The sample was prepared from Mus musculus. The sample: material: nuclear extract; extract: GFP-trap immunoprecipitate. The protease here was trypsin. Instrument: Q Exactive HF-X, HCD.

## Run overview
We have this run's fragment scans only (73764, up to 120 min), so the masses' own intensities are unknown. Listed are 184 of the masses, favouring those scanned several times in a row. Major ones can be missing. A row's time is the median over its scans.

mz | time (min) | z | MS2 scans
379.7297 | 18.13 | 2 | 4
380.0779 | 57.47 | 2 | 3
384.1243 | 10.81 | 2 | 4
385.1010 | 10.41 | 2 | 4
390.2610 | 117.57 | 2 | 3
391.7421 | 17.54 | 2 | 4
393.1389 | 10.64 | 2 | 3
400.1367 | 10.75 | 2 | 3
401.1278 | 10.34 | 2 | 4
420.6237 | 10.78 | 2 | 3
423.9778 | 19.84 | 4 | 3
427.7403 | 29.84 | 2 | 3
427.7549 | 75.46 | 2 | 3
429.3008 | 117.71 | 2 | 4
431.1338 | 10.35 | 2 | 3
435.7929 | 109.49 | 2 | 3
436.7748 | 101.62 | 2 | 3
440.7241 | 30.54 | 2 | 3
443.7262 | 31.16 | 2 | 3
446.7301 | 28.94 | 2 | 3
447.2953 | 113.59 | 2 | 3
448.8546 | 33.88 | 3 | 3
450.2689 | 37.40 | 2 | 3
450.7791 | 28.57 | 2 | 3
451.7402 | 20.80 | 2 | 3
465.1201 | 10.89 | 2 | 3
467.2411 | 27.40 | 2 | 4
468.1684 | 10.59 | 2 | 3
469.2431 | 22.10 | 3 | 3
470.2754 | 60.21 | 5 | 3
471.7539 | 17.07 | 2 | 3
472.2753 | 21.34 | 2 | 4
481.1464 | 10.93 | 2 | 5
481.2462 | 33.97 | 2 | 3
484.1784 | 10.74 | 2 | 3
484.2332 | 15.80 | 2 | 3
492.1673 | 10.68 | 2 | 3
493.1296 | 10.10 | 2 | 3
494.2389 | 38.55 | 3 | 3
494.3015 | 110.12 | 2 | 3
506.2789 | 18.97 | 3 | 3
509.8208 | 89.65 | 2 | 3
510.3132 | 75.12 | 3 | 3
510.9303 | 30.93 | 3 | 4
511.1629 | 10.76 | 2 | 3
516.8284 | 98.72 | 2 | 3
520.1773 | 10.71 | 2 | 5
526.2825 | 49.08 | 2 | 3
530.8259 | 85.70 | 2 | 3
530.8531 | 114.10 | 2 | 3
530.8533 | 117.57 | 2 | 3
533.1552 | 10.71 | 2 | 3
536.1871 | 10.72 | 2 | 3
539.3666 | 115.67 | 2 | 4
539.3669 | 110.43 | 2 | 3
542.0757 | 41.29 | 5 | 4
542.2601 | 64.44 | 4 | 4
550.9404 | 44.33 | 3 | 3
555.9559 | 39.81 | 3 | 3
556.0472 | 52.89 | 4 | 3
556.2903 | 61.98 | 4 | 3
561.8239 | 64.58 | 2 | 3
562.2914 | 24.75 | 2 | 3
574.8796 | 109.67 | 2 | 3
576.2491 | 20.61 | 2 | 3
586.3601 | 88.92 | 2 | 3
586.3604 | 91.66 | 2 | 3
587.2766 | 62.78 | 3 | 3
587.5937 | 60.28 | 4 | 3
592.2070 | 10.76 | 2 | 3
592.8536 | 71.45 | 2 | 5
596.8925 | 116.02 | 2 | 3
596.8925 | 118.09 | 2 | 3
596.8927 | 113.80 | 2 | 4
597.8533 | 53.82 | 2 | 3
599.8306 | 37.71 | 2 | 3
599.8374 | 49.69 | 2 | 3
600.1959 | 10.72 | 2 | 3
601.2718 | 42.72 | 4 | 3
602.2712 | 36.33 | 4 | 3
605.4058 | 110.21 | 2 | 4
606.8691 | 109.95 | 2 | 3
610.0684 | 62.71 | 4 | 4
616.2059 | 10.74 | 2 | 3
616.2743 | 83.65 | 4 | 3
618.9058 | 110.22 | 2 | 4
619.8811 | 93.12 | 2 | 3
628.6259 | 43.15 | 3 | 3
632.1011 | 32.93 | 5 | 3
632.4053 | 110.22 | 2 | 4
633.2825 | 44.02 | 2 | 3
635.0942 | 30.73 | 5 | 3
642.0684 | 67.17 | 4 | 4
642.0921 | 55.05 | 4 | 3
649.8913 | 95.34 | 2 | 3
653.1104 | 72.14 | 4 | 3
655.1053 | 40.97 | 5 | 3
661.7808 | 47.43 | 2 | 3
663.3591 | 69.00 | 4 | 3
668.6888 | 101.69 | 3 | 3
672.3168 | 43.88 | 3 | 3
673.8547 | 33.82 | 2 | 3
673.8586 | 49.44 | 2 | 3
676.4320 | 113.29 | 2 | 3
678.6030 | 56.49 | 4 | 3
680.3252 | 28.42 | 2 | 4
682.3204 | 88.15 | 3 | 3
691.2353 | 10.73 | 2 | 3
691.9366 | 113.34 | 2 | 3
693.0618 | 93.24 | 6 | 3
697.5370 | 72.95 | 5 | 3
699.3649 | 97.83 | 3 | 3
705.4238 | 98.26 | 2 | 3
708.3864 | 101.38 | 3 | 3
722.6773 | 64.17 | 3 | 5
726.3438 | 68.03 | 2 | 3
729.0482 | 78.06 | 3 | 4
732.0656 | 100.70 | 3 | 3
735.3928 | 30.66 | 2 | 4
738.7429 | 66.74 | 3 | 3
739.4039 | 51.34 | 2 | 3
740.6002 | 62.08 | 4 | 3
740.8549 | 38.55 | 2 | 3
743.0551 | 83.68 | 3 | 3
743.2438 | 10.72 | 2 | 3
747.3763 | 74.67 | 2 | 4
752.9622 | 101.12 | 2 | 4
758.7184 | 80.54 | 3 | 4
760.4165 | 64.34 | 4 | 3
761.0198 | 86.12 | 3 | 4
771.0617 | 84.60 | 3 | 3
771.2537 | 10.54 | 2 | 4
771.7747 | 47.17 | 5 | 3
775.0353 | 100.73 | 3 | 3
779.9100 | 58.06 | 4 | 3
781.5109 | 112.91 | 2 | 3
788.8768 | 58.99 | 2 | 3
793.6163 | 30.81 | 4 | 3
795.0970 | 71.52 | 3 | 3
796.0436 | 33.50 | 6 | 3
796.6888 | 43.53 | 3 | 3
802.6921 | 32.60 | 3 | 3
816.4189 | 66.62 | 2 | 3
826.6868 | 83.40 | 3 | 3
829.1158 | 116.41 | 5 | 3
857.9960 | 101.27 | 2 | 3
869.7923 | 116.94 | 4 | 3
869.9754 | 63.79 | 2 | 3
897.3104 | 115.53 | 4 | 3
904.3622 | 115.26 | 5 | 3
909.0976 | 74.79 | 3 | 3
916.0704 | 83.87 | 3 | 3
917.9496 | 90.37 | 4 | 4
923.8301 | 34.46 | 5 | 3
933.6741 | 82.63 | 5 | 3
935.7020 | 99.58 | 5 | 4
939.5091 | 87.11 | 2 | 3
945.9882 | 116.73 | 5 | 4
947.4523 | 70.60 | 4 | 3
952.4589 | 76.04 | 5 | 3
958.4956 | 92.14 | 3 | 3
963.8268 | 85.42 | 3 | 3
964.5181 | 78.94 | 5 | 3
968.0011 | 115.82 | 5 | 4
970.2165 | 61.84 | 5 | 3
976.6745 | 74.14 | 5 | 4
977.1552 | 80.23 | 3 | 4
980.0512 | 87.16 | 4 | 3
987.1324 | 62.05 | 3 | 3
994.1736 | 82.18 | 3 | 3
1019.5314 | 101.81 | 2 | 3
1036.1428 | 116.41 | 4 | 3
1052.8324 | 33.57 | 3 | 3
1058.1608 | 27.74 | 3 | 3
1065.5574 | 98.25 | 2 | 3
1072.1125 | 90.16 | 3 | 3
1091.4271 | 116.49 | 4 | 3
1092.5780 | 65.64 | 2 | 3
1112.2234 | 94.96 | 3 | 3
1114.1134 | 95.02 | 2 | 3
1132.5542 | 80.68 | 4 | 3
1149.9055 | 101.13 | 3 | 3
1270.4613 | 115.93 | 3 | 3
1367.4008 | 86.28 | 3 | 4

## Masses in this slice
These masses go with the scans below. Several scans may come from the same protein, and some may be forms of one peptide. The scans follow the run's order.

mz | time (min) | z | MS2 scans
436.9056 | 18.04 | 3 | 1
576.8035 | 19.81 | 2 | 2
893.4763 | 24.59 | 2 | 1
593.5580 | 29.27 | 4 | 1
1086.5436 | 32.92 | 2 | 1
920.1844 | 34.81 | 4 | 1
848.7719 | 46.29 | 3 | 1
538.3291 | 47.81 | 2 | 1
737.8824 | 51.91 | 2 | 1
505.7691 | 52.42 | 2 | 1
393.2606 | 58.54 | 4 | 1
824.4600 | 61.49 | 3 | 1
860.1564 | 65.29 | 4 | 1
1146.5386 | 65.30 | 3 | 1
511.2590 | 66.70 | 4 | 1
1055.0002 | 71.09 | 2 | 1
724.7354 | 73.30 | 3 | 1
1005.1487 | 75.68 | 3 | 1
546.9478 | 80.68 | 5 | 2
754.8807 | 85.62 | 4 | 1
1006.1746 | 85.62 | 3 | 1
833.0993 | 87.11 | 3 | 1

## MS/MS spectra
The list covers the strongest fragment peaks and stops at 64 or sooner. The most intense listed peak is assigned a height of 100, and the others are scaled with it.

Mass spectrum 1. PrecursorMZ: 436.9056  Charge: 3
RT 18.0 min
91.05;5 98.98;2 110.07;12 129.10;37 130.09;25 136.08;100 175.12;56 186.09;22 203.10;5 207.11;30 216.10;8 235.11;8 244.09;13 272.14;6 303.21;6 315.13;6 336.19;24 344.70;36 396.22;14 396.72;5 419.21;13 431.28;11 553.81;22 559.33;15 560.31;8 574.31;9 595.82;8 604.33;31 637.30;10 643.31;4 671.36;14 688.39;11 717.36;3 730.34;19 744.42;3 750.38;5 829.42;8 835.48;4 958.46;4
Peak assignments:
y1: 175.12
y2: 303.21
y4: 559.33
y6: 835.48
y8++: 553.81
y9++: 604.33
b2: 203.10
b5: 637.30
b6: 750.38
y9-NH3++: 595.82
int DR: 272.14
Imm-Y: 136.08
Top candidate: TTDRYIQQKR
Probability: 99%
From: Metastasis-associated protein MTA2 (Mta2, Q9R190)

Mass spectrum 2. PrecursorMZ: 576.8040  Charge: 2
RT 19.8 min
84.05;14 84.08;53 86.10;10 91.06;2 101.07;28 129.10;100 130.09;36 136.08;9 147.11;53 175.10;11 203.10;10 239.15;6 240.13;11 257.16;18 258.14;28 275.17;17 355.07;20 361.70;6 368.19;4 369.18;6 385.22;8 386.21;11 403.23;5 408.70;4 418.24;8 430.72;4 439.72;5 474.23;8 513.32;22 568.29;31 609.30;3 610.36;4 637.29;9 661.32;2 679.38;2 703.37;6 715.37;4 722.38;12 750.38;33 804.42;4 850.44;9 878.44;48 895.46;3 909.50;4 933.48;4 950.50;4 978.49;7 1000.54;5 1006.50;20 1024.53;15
Compared with scan 1, this peptide measures about 156.10 Da lighter. The peaks in common include scan 1's b2, b5 and b6. Shifted by that mass: that scan's y2 to 147.11 (y1 here), y4 to 403.23 (y3 here), y6 to 679.38 (y5 here).
Peak assignments:
y1: 147.11
y2: 275.17
y3: 403.23
y5: 679.38
y6++: 418.24
y7: 950.50
b2: 203.10
b4: 474.23
b5: 637.29
b6: 750.38
b7: 878.44
b7++: 439.72
b8: 1006.50
y1-H2O: 129.10
y1-NH3: 130.09
y2-H2O: 257.16
y2-NH3: 258.14
y3-H2O: 385.22
y3-NH3: 386.21
y7-NH3: 933.48
b7-H2O++: 430.72
a2: 175.10
a5: 609.30
a6: 722.38
a7: 850.44
prec-NH3++: 568.29
Imm-Q-NH3: 84.05
Imm-K-NH3: 84.08
Imm-L/I: 86.10
Imm-Q: 101.07
Imm-Y: 136.08
Top candidate: TTDRYIQQK
Probability: 99%
From: Metastasis-associated protein MTA2 (Mta2, Q9R190)

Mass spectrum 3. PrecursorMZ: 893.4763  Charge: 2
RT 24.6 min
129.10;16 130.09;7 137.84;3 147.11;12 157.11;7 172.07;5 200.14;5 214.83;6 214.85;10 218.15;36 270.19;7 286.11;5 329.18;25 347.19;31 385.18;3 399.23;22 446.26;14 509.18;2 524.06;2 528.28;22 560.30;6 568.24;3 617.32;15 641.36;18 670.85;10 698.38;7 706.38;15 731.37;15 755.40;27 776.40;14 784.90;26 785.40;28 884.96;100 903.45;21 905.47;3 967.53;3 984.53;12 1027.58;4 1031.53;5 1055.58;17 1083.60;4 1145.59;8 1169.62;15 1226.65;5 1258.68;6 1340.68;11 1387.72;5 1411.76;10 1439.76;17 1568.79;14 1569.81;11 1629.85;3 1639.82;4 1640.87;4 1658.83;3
Peak assignments:
y1: 147.11
y2: 218.15
y3: 347.19
y4: 446.26
y5: 560.30
y6: 617.32
y7: 731.37
y9: 903.45
y10: 1031.53
y11: 1145.59
y12: 1258.68
y13: 1387.72
y15: 1629.85
b2: 270.19
b3: 399.23
b4: 528.28
b5: 641.36
b6: 755.40
b8: 984.53
b9: 1055.58
b10: 1169.62
b11: 1226.65
b12: 1340.68
b12++: 670.85
b13: 1439.76
b14: 1568.79
b14++: 784.90
b15: 1639.82
y1-H2O: 129.10
y1-NH3: 130.09
y2-H2O: 200.14
y3-H2O: 329.18
b8-NH3: 967.53
b14-NH3++: 776.40
a9: 1027.58
a13: 1411.76
prec-NH3++: 884.96
int NG: 172.07
int NGN: 286.11
int NGNV: 385.18
b14++ isotope: 785.40
Top candidate: RIEELNKTANGNVEAK
Probability: 99%
From: Metastasis-associated protein MTA2 (Mta2, Q9R190) (or a close relative)

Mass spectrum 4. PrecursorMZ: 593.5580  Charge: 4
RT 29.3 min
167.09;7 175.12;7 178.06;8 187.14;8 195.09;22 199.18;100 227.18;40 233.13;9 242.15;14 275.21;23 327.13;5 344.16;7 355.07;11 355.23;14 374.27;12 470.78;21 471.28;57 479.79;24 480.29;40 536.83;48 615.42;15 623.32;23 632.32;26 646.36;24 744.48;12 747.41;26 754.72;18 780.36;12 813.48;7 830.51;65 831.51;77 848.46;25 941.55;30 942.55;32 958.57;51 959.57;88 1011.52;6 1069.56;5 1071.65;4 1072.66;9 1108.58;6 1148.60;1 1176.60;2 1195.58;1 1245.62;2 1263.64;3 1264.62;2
Peak assignments:
y6: 646.36
y7: 747.41
y8: 848.46
y9: 1011.52
y10: 1108.58
b2: 195.09
b11: 1176.60
b12: 1263.64
b12++: 632.32
y21-H2O++: 1148.60
b12-H2O: 1245.62
b12-H2O++: 623.32
a2: 167.09
Top candidate: GHLSRPEAQSLSPYTTSANRAK
Probability: 90%
From: Metastasis-associated protein MTA2 (Mta2, Q9R190)

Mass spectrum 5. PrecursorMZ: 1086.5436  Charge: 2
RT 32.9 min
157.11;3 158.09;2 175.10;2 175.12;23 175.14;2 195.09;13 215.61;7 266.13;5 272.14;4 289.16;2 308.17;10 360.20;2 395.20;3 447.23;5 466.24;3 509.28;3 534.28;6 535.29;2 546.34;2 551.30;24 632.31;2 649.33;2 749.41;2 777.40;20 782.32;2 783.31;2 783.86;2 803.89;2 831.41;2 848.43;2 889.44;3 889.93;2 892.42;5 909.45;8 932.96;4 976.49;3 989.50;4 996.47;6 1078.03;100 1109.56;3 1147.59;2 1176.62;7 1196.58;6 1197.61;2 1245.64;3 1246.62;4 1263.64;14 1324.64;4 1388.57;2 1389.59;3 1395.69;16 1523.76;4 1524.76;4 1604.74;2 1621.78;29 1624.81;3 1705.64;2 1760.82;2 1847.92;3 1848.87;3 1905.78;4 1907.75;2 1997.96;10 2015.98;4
Against scan 4, the neutral mass is about 199.13 Da lighter. The peaks in common include that scan's b2, b11 and b12. Shifted by that mass: scan 4's y6 to 447.23 (y4 here), y8 to 649.33 (y6 here), y10 to 909.45 (y8 here).
Peak assignments:
y1: 175.12
y2: 289.16
y3: 360.20
y4: 447.23
y6: 649.33
y8: 909.45
y9: 996.47
y10: 1109.56
y11: 1196.58
y12: 1324.64
y13: 1395.69
y15: 1621.78
y16++: 889.44
y17++: 932.96
y18++: 989.50
b2: 195.09
b3: 308.17
b4: 395.20
b5: 551.30
b7: 777.40
b8: 848.43
b9: 976.49
b11: 1176.62
b12: 1263.64
b14: 1523.76
b15: 1624.81
b19: 1997.96
y1-H2O: 157.11
y1-NH3: 158.09
y2-NH3: 272.14
y8-NH3: 892.42
y15-NH3: 1604.74
b5-NH3: 534.28
b8-NH3: 831.41
b12-H2O: 1245.64
b12-NH3: 1246.62
b15-H2O++: 803.89
a7: 749.41
prec-NH3++: 1078.03
b14 isotope: 1524.76
Top candidate: GHLSRPEAQSLSPYTTSANR
Probability: 99%
From: Metastasis-associated protein MTA2 (Mta2, Q9R190)

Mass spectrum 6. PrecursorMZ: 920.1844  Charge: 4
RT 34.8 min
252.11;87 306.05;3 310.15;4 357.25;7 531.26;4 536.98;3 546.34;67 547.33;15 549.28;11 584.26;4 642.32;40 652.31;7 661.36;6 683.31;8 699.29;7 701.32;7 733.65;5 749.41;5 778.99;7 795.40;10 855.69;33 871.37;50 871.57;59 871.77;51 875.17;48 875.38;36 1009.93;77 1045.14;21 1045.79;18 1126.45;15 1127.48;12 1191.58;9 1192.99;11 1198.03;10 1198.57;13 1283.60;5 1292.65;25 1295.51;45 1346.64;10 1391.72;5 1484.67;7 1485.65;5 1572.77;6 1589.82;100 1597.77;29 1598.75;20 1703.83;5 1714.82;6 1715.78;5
Peak assignments: none made
Top candidate: no reliable match

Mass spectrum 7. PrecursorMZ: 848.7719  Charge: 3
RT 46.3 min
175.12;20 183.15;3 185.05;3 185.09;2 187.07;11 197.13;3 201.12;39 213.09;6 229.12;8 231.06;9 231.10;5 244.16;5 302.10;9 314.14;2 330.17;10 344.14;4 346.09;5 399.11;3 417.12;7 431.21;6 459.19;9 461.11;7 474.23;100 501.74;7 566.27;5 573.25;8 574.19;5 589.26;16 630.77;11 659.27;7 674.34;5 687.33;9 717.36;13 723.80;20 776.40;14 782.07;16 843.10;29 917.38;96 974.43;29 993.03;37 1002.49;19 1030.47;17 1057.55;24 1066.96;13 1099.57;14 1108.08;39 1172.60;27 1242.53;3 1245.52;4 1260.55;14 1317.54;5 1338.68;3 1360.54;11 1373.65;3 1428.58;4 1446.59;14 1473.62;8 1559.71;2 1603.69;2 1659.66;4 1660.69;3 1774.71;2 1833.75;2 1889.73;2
Peak assignments:
y1: 175.12
y4++: 244.16
y17++: 993.03
y18++: 1057.55
y19++: 1108.08
y20++: 1172.60
y20+++: 782.07
b2: 201.12
b3: 330.17
b4: 431.21
y19-NH3++: 1099.57
prec-NH3+++: 843.10
Top candidate: SLETENSALQLQVTEREEVRGR
Probability: 90%
From: Lamin-B1 (Lmnb1, P14733)

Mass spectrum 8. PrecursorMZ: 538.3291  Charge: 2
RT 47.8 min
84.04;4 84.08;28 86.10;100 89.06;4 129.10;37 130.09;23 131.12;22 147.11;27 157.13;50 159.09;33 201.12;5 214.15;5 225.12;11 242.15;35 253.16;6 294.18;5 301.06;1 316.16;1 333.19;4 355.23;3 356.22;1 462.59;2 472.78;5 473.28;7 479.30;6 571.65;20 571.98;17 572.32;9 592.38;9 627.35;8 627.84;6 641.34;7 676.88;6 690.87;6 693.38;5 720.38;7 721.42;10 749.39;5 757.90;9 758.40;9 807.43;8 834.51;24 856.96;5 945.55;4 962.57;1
Peak assignments:
y1: 147.11
y2: 294.18
y4: 479.30
y5: 592.38
y6: 721.42
y7: 834.51
y8: 962.57
b2: 242.15
b3: 355.23
y1-H2O: 129.10
y1-NH3: 130.09
y8-NH3: 945.55
y8-H2O++: 472.78
y8-NH3++: 473.28
b2-NH3: 225.12
a2: 214.15
int GKF: 333.19
int IEL: 356.22
Imm-E-H2O: 84.04
Imm-K-NH3: 84.08
Imm-L/I: 86.10
Top candidate: LQIELGKFK
Probability: 99%
From: Lamin-B1 (Lmnb1, P14733)

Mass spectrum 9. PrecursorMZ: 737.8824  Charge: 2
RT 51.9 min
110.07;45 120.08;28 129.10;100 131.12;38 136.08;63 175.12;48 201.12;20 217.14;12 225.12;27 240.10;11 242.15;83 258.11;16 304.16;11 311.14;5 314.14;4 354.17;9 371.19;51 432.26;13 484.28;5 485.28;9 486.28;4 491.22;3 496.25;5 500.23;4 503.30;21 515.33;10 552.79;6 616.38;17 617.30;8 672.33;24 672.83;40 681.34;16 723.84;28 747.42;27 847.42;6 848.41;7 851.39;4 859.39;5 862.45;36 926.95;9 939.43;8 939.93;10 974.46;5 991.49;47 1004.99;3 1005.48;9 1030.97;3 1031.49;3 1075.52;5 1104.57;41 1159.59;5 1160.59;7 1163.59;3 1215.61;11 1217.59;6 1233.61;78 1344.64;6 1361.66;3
Peak assignments:
y1: 175.12
y2: 304.16
y3: 432.26
y4: 503.30
y5: 616.38
y6: 747.42
y7: 862.45
y8: 991.49
y8++: 496.25
y9: 1104.57
y9++: 552.79
y10: 1233.61
y11: 1361.66
y11++: 681.34
b2: 242.15
b3: 371.19
b4: 484.28
b7: 859.39
y4-H2O: 485.28
y8-NH3: 974.46
y10-H2O: 1215.61
y11-NH3: 1344.64
y11-H2O++: 672.33
y11-NH3++: 672.83
b2-NH3: 225.12
b3-NH3: 354.17
int QE-H2O: 240.10
int QE: 258.11
int QELE: 500.23
Top candidate: IQELEDMLAKER
Probability: 99%
From: Lamin-B1 (Lmnb1, P14733)

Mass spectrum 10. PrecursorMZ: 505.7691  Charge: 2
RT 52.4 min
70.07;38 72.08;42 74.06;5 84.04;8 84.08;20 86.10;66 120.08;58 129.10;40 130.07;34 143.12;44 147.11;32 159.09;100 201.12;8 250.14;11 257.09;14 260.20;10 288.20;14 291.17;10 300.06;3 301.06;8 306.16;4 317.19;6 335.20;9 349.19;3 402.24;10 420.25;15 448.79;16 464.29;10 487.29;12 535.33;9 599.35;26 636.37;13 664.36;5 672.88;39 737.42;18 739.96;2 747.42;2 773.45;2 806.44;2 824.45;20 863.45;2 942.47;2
Peak assignments:
y1: 147.11
y2: 260.20
y4: 464.29
y5: 535.33
y6: 636.37
y7: 737.42
y8: 824.45
y1-H2O: 129.10
y8-H2O: 806.44
Imm-T: 74.06
Imm-K-NH3: 84.08
Imm-L/I: 86.10
Imm-F: 120.08
Imm-W: 159.09
Top candidate: WSTTAGFLK
Probability: 99%
From: Partitioning defective 3 homolog (Pard3, Q99NH2)

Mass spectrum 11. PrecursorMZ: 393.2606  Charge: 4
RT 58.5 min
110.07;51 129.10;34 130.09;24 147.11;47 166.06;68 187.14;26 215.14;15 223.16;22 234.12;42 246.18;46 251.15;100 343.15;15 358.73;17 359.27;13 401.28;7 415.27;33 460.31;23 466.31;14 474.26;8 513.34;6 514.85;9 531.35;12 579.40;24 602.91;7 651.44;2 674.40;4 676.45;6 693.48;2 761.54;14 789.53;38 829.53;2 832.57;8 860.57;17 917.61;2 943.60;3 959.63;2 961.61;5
Peak assignments:
y1: 147.11
y2: 246.18
y4: 460.31
y5: 531.35
b2: 251.15
b6++: 358.73
b7: 829.53
b7++: 415.27
y1-H2O: 129.10
y1-NH3: 130.09
y5-H2O: 513.34
y11-H2O++: 602.91
y12-H2O++: 651.44
a2: 223.16
int TI-CO: 187.14
int TI: 215.14
int PLVR: 466.31
int PLVRL: 579.40
int PLVRLP: 676.45
Imm-H: 110.07
Top candidate: IHPLVRLPLATIVK
Probability: 99%
From: Metastasis-associated protein MTA2 (Mta2, Q9R190)

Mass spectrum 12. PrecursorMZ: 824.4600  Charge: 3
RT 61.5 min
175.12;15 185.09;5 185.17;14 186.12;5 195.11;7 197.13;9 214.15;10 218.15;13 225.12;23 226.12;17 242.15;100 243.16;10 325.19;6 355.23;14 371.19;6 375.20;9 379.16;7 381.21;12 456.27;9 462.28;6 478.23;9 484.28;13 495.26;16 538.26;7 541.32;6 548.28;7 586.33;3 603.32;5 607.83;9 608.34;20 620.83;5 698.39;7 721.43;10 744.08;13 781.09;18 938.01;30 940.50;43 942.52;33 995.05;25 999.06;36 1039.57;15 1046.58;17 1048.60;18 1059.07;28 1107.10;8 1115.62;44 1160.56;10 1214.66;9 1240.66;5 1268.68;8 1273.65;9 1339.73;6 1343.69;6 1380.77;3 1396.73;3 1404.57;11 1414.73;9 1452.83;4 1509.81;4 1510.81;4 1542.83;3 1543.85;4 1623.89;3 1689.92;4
Against scan 8, this peptide measures about 1395.71 Da heavier. Shared peaks include that scan's b2 and b3. Shifted by that mass: that scan's y1 to 1542.83 (y13 here).
Peak assignments:
y2: 218.15
y3: 381.21
y4: 495.26
y5: 608.34
y10: 1214.66
y10++: 607.83
y11: 1343.69
y12: 1414.73
y13: 1542.83
y16++: 938.01
y18++: 1059.07
y19++: 1115.62
y19+++: 744.08
b2: 242.15
b3: 355.23
b4: 484.28
b13: 1509.81
y4-NH3: 478.23
y12-H2O: 1396.73
y19-NH3++: 1107.10
b2-NH3: 225.12
b8-H2O++: 456.27
a2: 214.15
int GK: 186.12
b13 isotope: 1510.81
Top candidate: LQIELGKFKAEHDQLLLNYAK
Probability: 99%
From: Lamin-B1 (Lmnb1, P14733)

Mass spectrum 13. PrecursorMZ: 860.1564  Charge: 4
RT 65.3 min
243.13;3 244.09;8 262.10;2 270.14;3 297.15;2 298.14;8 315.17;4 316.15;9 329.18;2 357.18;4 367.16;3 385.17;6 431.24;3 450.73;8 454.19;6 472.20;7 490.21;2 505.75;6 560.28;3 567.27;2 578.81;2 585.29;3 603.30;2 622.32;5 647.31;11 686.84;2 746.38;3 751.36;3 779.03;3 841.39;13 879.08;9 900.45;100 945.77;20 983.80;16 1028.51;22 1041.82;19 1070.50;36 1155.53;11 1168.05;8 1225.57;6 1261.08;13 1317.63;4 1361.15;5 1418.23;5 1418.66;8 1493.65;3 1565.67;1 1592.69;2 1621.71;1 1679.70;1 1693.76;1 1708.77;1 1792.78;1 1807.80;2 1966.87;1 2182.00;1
Peak assignments:
y3: 431.24
y4: 560.28
y5: 647.31
y6: 746.38
y8: 900.45
y8++: 450.73
y9: 1028.51
y10++: 578.81
y11++: 622.32
y12++: 686.84
y13++: 751.36
y20++: 1168.05
y20+++: 779.03
y21++: 1225.57
y22++: 1261.08
y23++: 1317.63
y24++: 1361.15
y25+++: 945.77
y29+++: 1070.50
b3: 316.15
b5: 490.21
b6: 603.30
b24+++: 879.08
y9-H2O++: 505.75
b3-H2O: 298.14
b4-H2O: 385.17
b5-H2O: 472.20
b6-H2O: 585.29
int SSS-H2O: 244.09
int SSS: 262.10
int SLN: 315.17
Top candidate: DISSSLNSLADSNAREFEEESKQPGVSEQQR
Probability: 99%
From: Metastasis-associated protein MTA2 (Mta2, Q9R190)

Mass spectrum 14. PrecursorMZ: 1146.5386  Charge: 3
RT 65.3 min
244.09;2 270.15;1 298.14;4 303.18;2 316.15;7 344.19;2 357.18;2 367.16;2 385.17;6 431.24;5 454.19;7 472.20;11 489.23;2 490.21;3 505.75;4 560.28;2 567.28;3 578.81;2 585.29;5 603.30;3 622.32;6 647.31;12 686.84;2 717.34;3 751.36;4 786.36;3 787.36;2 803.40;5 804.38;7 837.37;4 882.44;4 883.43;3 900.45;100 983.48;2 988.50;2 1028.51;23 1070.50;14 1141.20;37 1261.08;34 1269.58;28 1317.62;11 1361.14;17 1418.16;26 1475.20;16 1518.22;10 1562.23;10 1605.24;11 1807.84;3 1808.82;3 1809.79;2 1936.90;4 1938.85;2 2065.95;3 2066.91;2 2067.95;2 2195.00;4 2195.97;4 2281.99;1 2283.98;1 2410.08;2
Same neutral mass as scan 13, in a different charge state and at about the same time. Shared peaks include that scan's y10++, y11++, y12++, y13++, y22++, y23++, y24++ and y29+++.
Peak assignments:
y2: 303.18
y3: 431.24
y4: 560.28
y5: 647.31
y7: 803.40
y8: 900.45
y9: 1028.51
y10++: 578.81
y11++: 622.32
y12++: 686.84
y13++: 751.36
y22++: 1261.08
y23++: 1317.62
y24++: 1361.14
y25++: 1418.16
y27++: 1518.22
y29++: 1605.24
y29+++: 1070.50
b3: 316.15
b5: 490.21
b6: 603.30
b7: 717.34
b8: 804.38
b10: 988.50
b17: 1807.84
b18: 1936.90
b21: 2281.99
b22: 2410.08
b23++: 1269.58
y8-H2O: 882.44
y8-NH3: 883.43
y9-H2O++: 505.75
b3-H2O: 298.14
b4-H2O: 385.17
b5-H2O: 472.20
b6-H2O: 585.29
b8-H2O: 786.36
int SKQ: 344.19
Top candidate: DISSSLNSLADSNAREFEEESKQPGVSEQQR
Probability: 99%
From: Metastasis-associated protein MTA2 (Mta2, Q9R190)

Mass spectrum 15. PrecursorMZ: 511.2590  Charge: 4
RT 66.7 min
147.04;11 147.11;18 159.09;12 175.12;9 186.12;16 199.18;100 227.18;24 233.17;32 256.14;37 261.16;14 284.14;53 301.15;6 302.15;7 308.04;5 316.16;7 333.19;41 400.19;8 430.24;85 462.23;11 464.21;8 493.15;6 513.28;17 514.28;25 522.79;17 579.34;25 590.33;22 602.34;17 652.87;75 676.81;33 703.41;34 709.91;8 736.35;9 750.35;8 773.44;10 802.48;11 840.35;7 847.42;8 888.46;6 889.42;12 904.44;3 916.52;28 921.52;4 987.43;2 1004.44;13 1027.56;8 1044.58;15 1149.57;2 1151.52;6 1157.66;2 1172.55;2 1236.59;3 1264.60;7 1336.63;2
Peak assignments:
y1: 147.11
y2: 333.19
y3: 430.24
y13++: 847.42
b4: 464.21
b7: 840.35
b11++: 676.81
b12++: 750.35
y2-NH3: 316.16
int GKD: 301.15
int RQD: 400.19
int DIRQ: 513.28
Imm-W: 159.09
Top candidate: YGKDFNDIRQDFLPWK
Probability: 99%
From: Metastasis-associated protein MTA2 (Mta2, Q9R190) (or a close relative)
Another precursor seems to contribute: LIFLQNVIKEASR, charge 3, m/z 510.97; its peaks: y1 175.12, b2 227.18, y4 462.23, y5 590.33, y6 703.41, y7 802.48, y8 916.52, y9 1044.58, y10 1157.66

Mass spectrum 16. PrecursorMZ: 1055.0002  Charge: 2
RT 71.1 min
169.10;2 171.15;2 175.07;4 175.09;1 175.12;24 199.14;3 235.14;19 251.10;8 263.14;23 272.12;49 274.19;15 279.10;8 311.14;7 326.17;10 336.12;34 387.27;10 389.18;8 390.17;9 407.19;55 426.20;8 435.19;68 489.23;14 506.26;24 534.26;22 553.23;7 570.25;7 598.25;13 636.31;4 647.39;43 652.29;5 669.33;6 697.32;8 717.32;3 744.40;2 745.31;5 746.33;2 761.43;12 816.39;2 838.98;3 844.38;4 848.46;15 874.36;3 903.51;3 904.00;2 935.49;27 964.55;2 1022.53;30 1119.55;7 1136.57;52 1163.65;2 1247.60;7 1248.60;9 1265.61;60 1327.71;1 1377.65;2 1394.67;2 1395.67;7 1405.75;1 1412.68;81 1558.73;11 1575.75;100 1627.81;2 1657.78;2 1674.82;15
Peak assignments:
y1: 175.12
y2: 274.19
y3: 387.27
y5: 647.39
y6: 761.43
y7: 848.46
y8: 935.49
y9: 1022.53
y10: 1136.57
y11: 1265.61
y12: 1412.68
y13: 1575.75
y14: 1674.82
b3: 272.12
b4: 435.19
b5: 534.26
b6: 697.32
b7: 844.38
y6-NH3: 744.40
y10-NH3: 1119.55
y11-H2O: 1247.60
y12-H2O: 1394.67
y14-NH3: 1657.78
a4: 407.19
a5: 506.26
a6: 669.33
a7: 816.39
int YV-CO: 235.14
int DY-CO: 251.10
int YV: 263.14
int DY: 279.10
int YF: 311.14
int GDY: 336.12
int YVY: 426.20
y11-H2O isotope: 1248.60
Top candidate: VGDYVYFENSSSNPYLVR
Probability: 99%
From: Metastasis-associated protein MTA2 (Mta2, Q9R190)

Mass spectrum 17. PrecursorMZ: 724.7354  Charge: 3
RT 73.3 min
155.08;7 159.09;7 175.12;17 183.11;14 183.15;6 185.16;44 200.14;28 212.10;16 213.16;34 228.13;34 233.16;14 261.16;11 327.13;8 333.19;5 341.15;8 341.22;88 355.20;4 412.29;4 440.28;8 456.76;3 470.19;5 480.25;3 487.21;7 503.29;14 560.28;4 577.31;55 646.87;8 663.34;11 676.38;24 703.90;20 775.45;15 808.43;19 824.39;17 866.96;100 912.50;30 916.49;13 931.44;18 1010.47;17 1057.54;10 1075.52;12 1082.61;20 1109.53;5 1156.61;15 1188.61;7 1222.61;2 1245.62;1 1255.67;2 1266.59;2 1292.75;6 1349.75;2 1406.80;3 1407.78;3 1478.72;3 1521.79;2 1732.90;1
Peak assignments:
y1: 175.12
y3: 333.19
y5: 577.31
y6: 676.38
y7: 775.45
y8: 912.50
y8++: 456.76
y10: 1082.61
y12: 1292.75
y12++: 646.87
y14: 1406.80
y14++: 703.90
y17: 1732.90
y17++: 866.96
y18++: 916.49
b2: 213.16
b3: 341.22
b4: 440.28
y5-NH3: 560.28
a2: 185.16
a4: 412.29
int GP: 155.08
int VQ-CO: 200.14
int PN: 212.10
int VQ: 228.13
int PND: 327.13
Top candidate: LVQVPNDGGPLGIHVVPFSAR
Probability: 99%
From: Partitioning defective 3 homolog (Pard3, Q99NH2)

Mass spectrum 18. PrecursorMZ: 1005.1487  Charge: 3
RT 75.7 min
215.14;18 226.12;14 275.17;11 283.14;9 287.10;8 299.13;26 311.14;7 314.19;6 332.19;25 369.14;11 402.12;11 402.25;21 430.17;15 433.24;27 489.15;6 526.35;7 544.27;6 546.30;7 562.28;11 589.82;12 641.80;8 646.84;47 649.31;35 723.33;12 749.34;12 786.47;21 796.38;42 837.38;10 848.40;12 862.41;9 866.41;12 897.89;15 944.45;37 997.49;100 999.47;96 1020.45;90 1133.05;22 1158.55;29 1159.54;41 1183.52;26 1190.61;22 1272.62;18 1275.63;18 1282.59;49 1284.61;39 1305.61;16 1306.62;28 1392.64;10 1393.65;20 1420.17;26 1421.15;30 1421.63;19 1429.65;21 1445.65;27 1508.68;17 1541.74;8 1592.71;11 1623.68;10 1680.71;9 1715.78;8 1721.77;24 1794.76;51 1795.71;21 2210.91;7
Peak assignments:
y6++: 402.25
y9++: 546.30
y10++: 589.82
y11++: 646.84
y14++: 866.41
y16++: 997.49
y19++: 1133.05
b3: 299.13
b4: 430.17
b6: 749.34
b7: 848.40
b9: 1020.45
b10: 1183.52
b11: 1282.59
b11++: 641.80
b12: 1445.65
b12++: 723.33
b13: 1592.71
b14: 1721.77
b19: 2210.91
b24++: 1420.17
y2-NH3: 314.19
y4-NH3: 526.35
y6-NH3: 786.47
y11-NH3: 1275.63
prec-NH3+++: 999.47
int YF-CO: 283.14
int YF: 311.14
Top candidate: (+42.01)-AANMYRVGDYVYFENSSSNPYLVRR
Probability: 99%
From: Metastasis-associated protein MTA2 (Mta2, Q9R190)

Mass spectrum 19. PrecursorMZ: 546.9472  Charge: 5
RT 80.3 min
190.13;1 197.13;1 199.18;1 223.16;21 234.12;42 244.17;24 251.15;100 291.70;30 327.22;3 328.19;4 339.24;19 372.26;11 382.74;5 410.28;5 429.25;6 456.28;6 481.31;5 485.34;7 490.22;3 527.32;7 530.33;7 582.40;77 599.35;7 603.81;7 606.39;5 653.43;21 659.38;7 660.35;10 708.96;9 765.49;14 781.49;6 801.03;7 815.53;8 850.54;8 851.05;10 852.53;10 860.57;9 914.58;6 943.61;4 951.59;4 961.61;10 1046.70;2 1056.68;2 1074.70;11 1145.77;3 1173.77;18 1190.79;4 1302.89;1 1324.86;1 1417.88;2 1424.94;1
Peak assignments:
y2: 244.17
y3: 372.26
y4: 485.34
y5: 582.40
y5++: 291.70
y6: 653.43
y6++: 327.22
y7: 781.49
y8: 852.53
y9: 951.59
b2: 251.15
b11++: 606.39
y7-NH3++: 382.74
a2: 223.16
int DLV: 328.19
int PLK: 339.24
int APLK: 410.28
int IVKD: 456.28
Top candidate: IHPLVRLPLATIVKDLVAQAPLKPK
Probability: 90%
From: Metastasis-associated protein MTA2 (Mta2, Q9R190)

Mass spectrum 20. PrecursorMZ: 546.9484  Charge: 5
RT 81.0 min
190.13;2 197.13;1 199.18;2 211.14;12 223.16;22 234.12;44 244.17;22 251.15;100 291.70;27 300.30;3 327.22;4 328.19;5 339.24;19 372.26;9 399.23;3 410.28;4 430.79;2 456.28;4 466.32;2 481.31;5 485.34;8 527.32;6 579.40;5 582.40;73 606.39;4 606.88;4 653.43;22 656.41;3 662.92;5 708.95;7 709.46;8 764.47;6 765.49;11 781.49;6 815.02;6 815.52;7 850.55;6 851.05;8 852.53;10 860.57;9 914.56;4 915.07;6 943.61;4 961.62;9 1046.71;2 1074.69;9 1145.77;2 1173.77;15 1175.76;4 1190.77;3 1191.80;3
The same precursor as scan 19. The peaks in common include that scan's y3, y4, y5, y5++, y6, y6++, y7 and y8.
Peak assignments:
y2: 244.17
y3: 372.26
y4: 485.34
y5: 582.40
y5++: 291.70
y6: 653.43
y6++: 327.22
y7: 781.49
y8: 852.53
b2: 251.15
b11++: 606.39
b12++: 662.92
y7-NH3: 764.47
a2: 223.16
int PL: 211.14
int DLV: 328.19
int PLK: 339.24
int DLVA: 399.23
int APLK: 410.28
int IVKD: 456.28
int PLVR: 466.32
int PLVRL: 579.40
b11++ isotope: 606.88
Top candidate: IHPLVRLPLATIVKDLVAQAPLKPK
Probability: 90%
From: Metastasis-associated protein MTA2 (Mta2, Q9R190)

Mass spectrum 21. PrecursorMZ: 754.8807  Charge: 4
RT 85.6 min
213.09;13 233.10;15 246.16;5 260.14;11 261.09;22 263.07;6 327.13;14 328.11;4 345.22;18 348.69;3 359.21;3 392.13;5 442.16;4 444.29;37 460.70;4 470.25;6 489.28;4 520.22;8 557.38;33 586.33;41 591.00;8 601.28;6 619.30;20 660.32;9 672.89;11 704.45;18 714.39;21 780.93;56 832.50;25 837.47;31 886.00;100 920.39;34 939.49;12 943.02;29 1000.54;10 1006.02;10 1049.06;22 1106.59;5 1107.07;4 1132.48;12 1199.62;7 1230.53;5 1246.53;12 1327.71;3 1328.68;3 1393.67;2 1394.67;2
Peak assignments:
y2: 246.16
y3: 345.22
y4: 444.29
y5: 557.38
y6: 704.45
y7: 832.50
y11++: 672.89
y13++: 780.93
y14++: 837.47
y15++: 886.00
y15+++: 591.00
y16++: 943.02
y17++: 1000.54
y18++: 1049.06
y20++: 1199.62
b2: 261.09
b3: 392.13
b4: 520.22
b5: 619.30
b7: 920.39
b7++: 460.70
b9: 1132.48
b10: 1246.53
y10-NH3++: 586.33
b5-H2O: 601.28
a2: 233.10
int DP: 213.09
int MK: 260.14
int PDN: 327.13
int MKV: 359.21
int DPDN: 442.16
Top candidate: MEMKVWDPDNPLTDRQIDQFLVVAR
Probability: 99%
From: Metastasis-associated protein MTA2 (Mta2, Q9R190)

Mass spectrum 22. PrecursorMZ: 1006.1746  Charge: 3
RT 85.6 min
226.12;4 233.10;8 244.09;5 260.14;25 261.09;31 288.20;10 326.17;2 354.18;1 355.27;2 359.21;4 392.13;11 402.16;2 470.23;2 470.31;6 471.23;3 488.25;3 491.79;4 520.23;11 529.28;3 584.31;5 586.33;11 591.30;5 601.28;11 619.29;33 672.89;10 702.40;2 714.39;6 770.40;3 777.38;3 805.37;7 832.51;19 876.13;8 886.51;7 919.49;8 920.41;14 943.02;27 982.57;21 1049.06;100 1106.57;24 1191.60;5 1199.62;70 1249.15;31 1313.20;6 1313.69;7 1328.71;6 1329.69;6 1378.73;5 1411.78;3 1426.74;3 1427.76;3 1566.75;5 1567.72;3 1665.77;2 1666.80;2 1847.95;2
Same neutral mass as scan 21, at another charge and at about the same time. Shared peaks include that scan's b4, b5, b7, y7, y11++, y16++, y18++ and y20++.
Peak assignments:
y7: 832.51
y11++: 672.89
y16++: 943.02
y18++: 1049.06
y19++: 1106.57
y20++: 1199.62
y21++: 1249.15
y22++: 1313.20
y23++: 1378.73
b2: 261.09
b3: 392.13
b4: 520.23
b5: 619.29
b6: 805.37
b7: 920.41
y10-NH3++: 586.33
b5-H2O: 601.28
a2: 233.10
a5: 591.30
a6: 777.38
int DQ: 244.09
int MK: 260.14
int MKV: 359.21
int EMKV: 488.25
int KVWD: 529.28
Top candidate: MEMKVWDPDNPLTDRQIDQFLVVAR
Probability: 90%
From: Metastasis-associated protein MTA2 (Mta2, Q9R190)

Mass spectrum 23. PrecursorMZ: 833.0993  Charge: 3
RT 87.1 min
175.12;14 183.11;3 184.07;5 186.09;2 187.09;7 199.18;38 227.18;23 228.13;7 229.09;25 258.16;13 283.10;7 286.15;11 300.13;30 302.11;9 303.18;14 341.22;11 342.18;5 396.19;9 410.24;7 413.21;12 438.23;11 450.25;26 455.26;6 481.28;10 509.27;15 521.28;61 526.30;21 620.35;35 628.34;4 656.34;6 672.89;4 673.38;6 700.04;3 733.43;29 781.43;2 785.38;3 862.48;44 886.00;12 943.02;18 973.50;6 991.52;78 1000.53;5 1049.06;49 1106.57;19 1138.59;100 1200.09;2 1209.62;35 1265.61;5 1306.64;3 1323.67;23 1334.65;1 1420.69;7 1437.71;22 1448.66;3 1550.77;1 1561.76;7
Relative to scan 21, this peptide measures about 519.22 Da lighter. Recurring here: that scan's y11++, y15++, y16++, y17++ and y18++.
Peak assignments:
y1: 175.12
y11++: 672.89
y15++: 886.00
y16++: 943.02
y17++: 1000.53
y18++: 1049.06
y19++: 1106.57
b2: 286.15
b13: 1550.77
y17-H2O++: 991.52
a2: 258.16
y11++ isotope: 673.38
Top candidate: VWDPDNPLTDRQIDQFLVVAR
Probability: 90%
From: Metastasis-associated protein MTA2 (Mta2, Q9R190)
Another precursor seems to contribute: LLNNAFEELVAFQR, charge 2, m/z 832.44; its peaks: b2 227.18, y2 303.18, b3 341.22, y3 450.25, b4 455.26, y4 521.28, b5 526.30, y5 620.35, y6 733.43, y7 862.48, y9 1138.59, y10 1209.62, y11 1323.67, y12 1437.71

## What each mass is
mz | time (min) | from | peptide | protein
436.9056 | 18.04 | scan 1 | TTDRYIQQKR | Mta2
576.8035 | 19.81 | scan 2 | TTDRYIQQK | Mta2
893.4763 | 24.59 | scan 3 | RIEELNKTANGNVEAK | Mta2 (or a close relative)
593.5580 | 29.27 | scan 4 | GHLSRPEAQSLSPYTTSANRAK | Mta2
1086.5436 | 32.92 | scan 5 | GHLSRPEAQSLSPYTTSANR | Mta2
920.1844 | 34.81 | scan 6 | unlabelled | -
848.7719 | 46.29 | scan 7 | SLETENSALQLQVTEREEVRGR | Lmnb1
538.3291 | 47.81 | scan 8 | LQIELGKFK | Lmnb1
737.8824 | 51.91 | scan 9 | IQELEDMLAKER | Lmnb1
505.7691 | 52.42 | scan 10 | WSTTAGFLK | Pard3
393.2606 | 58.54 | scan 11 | IHPLVRLPLATIVK | Mta2
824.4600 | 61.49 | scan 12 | LQIELGKFKAEHDQLLLNYAK | Lmnb1
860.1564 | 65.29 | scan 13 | DISSSLNSLADSNAREFEEESKQPGVSEQQR | Mta2
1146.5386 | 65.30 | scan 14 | DISSSLNSLADSNAREFEEESKQPGVSEQQR | Mta2
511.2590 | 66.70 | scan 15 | YGKDFNDIRQDFLPWK | Mta2 (or a close relative)
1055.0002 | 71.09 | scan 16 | VGDYVYFENSSSNPYLVR | Mta2
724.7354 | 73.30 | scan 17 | LVQVPNDGGPLGIHVVPFSAR | Pard3
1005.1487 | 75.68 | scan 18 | (+42.01)-AANMYRVGDYVYFENSSSNPYLVRR | Mta2
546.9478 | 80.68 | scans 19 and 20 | IHPLVRLPLATIVKDLVAQAPLKPK | Mta2
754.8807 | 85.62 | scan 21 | MEMKVWDPDNPLTDRQIDQFLVVAR | Mta2
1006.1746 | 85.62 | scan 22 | MEMKVWDPDNPLTDRQIDQFLVVAR | Mta2
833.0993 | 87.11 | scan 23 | VWDPDNPLTDRQIDQFLVVAR | Mta2

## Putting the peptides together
- Scans 1, 2, 3, 4, 5, 11, 13, 14, 15, 16, 18, 19, 20, 21, 22 and 23: 13 peptides of Metastasis-associated protein MTA2 (Mta2, Q9R190). These scans cover residues 2-41, 50-80, 174-198, 283-298, 312-321, 424-445 and 509-533 of its 668 residues. 2 of the peptides could also come from a close relative.
- Scans 7, 8, 9 and 12: 4 peptides of Lamin-B1 (Lmnb1, P14733). These scans cover residues 53-74, 104-124 and 322-333 of its 588 residues.
- Scans 10 and 17: 2 peptides of Partitioning defective 3 homolog (Pard3, Q99NH2). These scans cover residues 173-181 and 274-294 of its 1333 residues.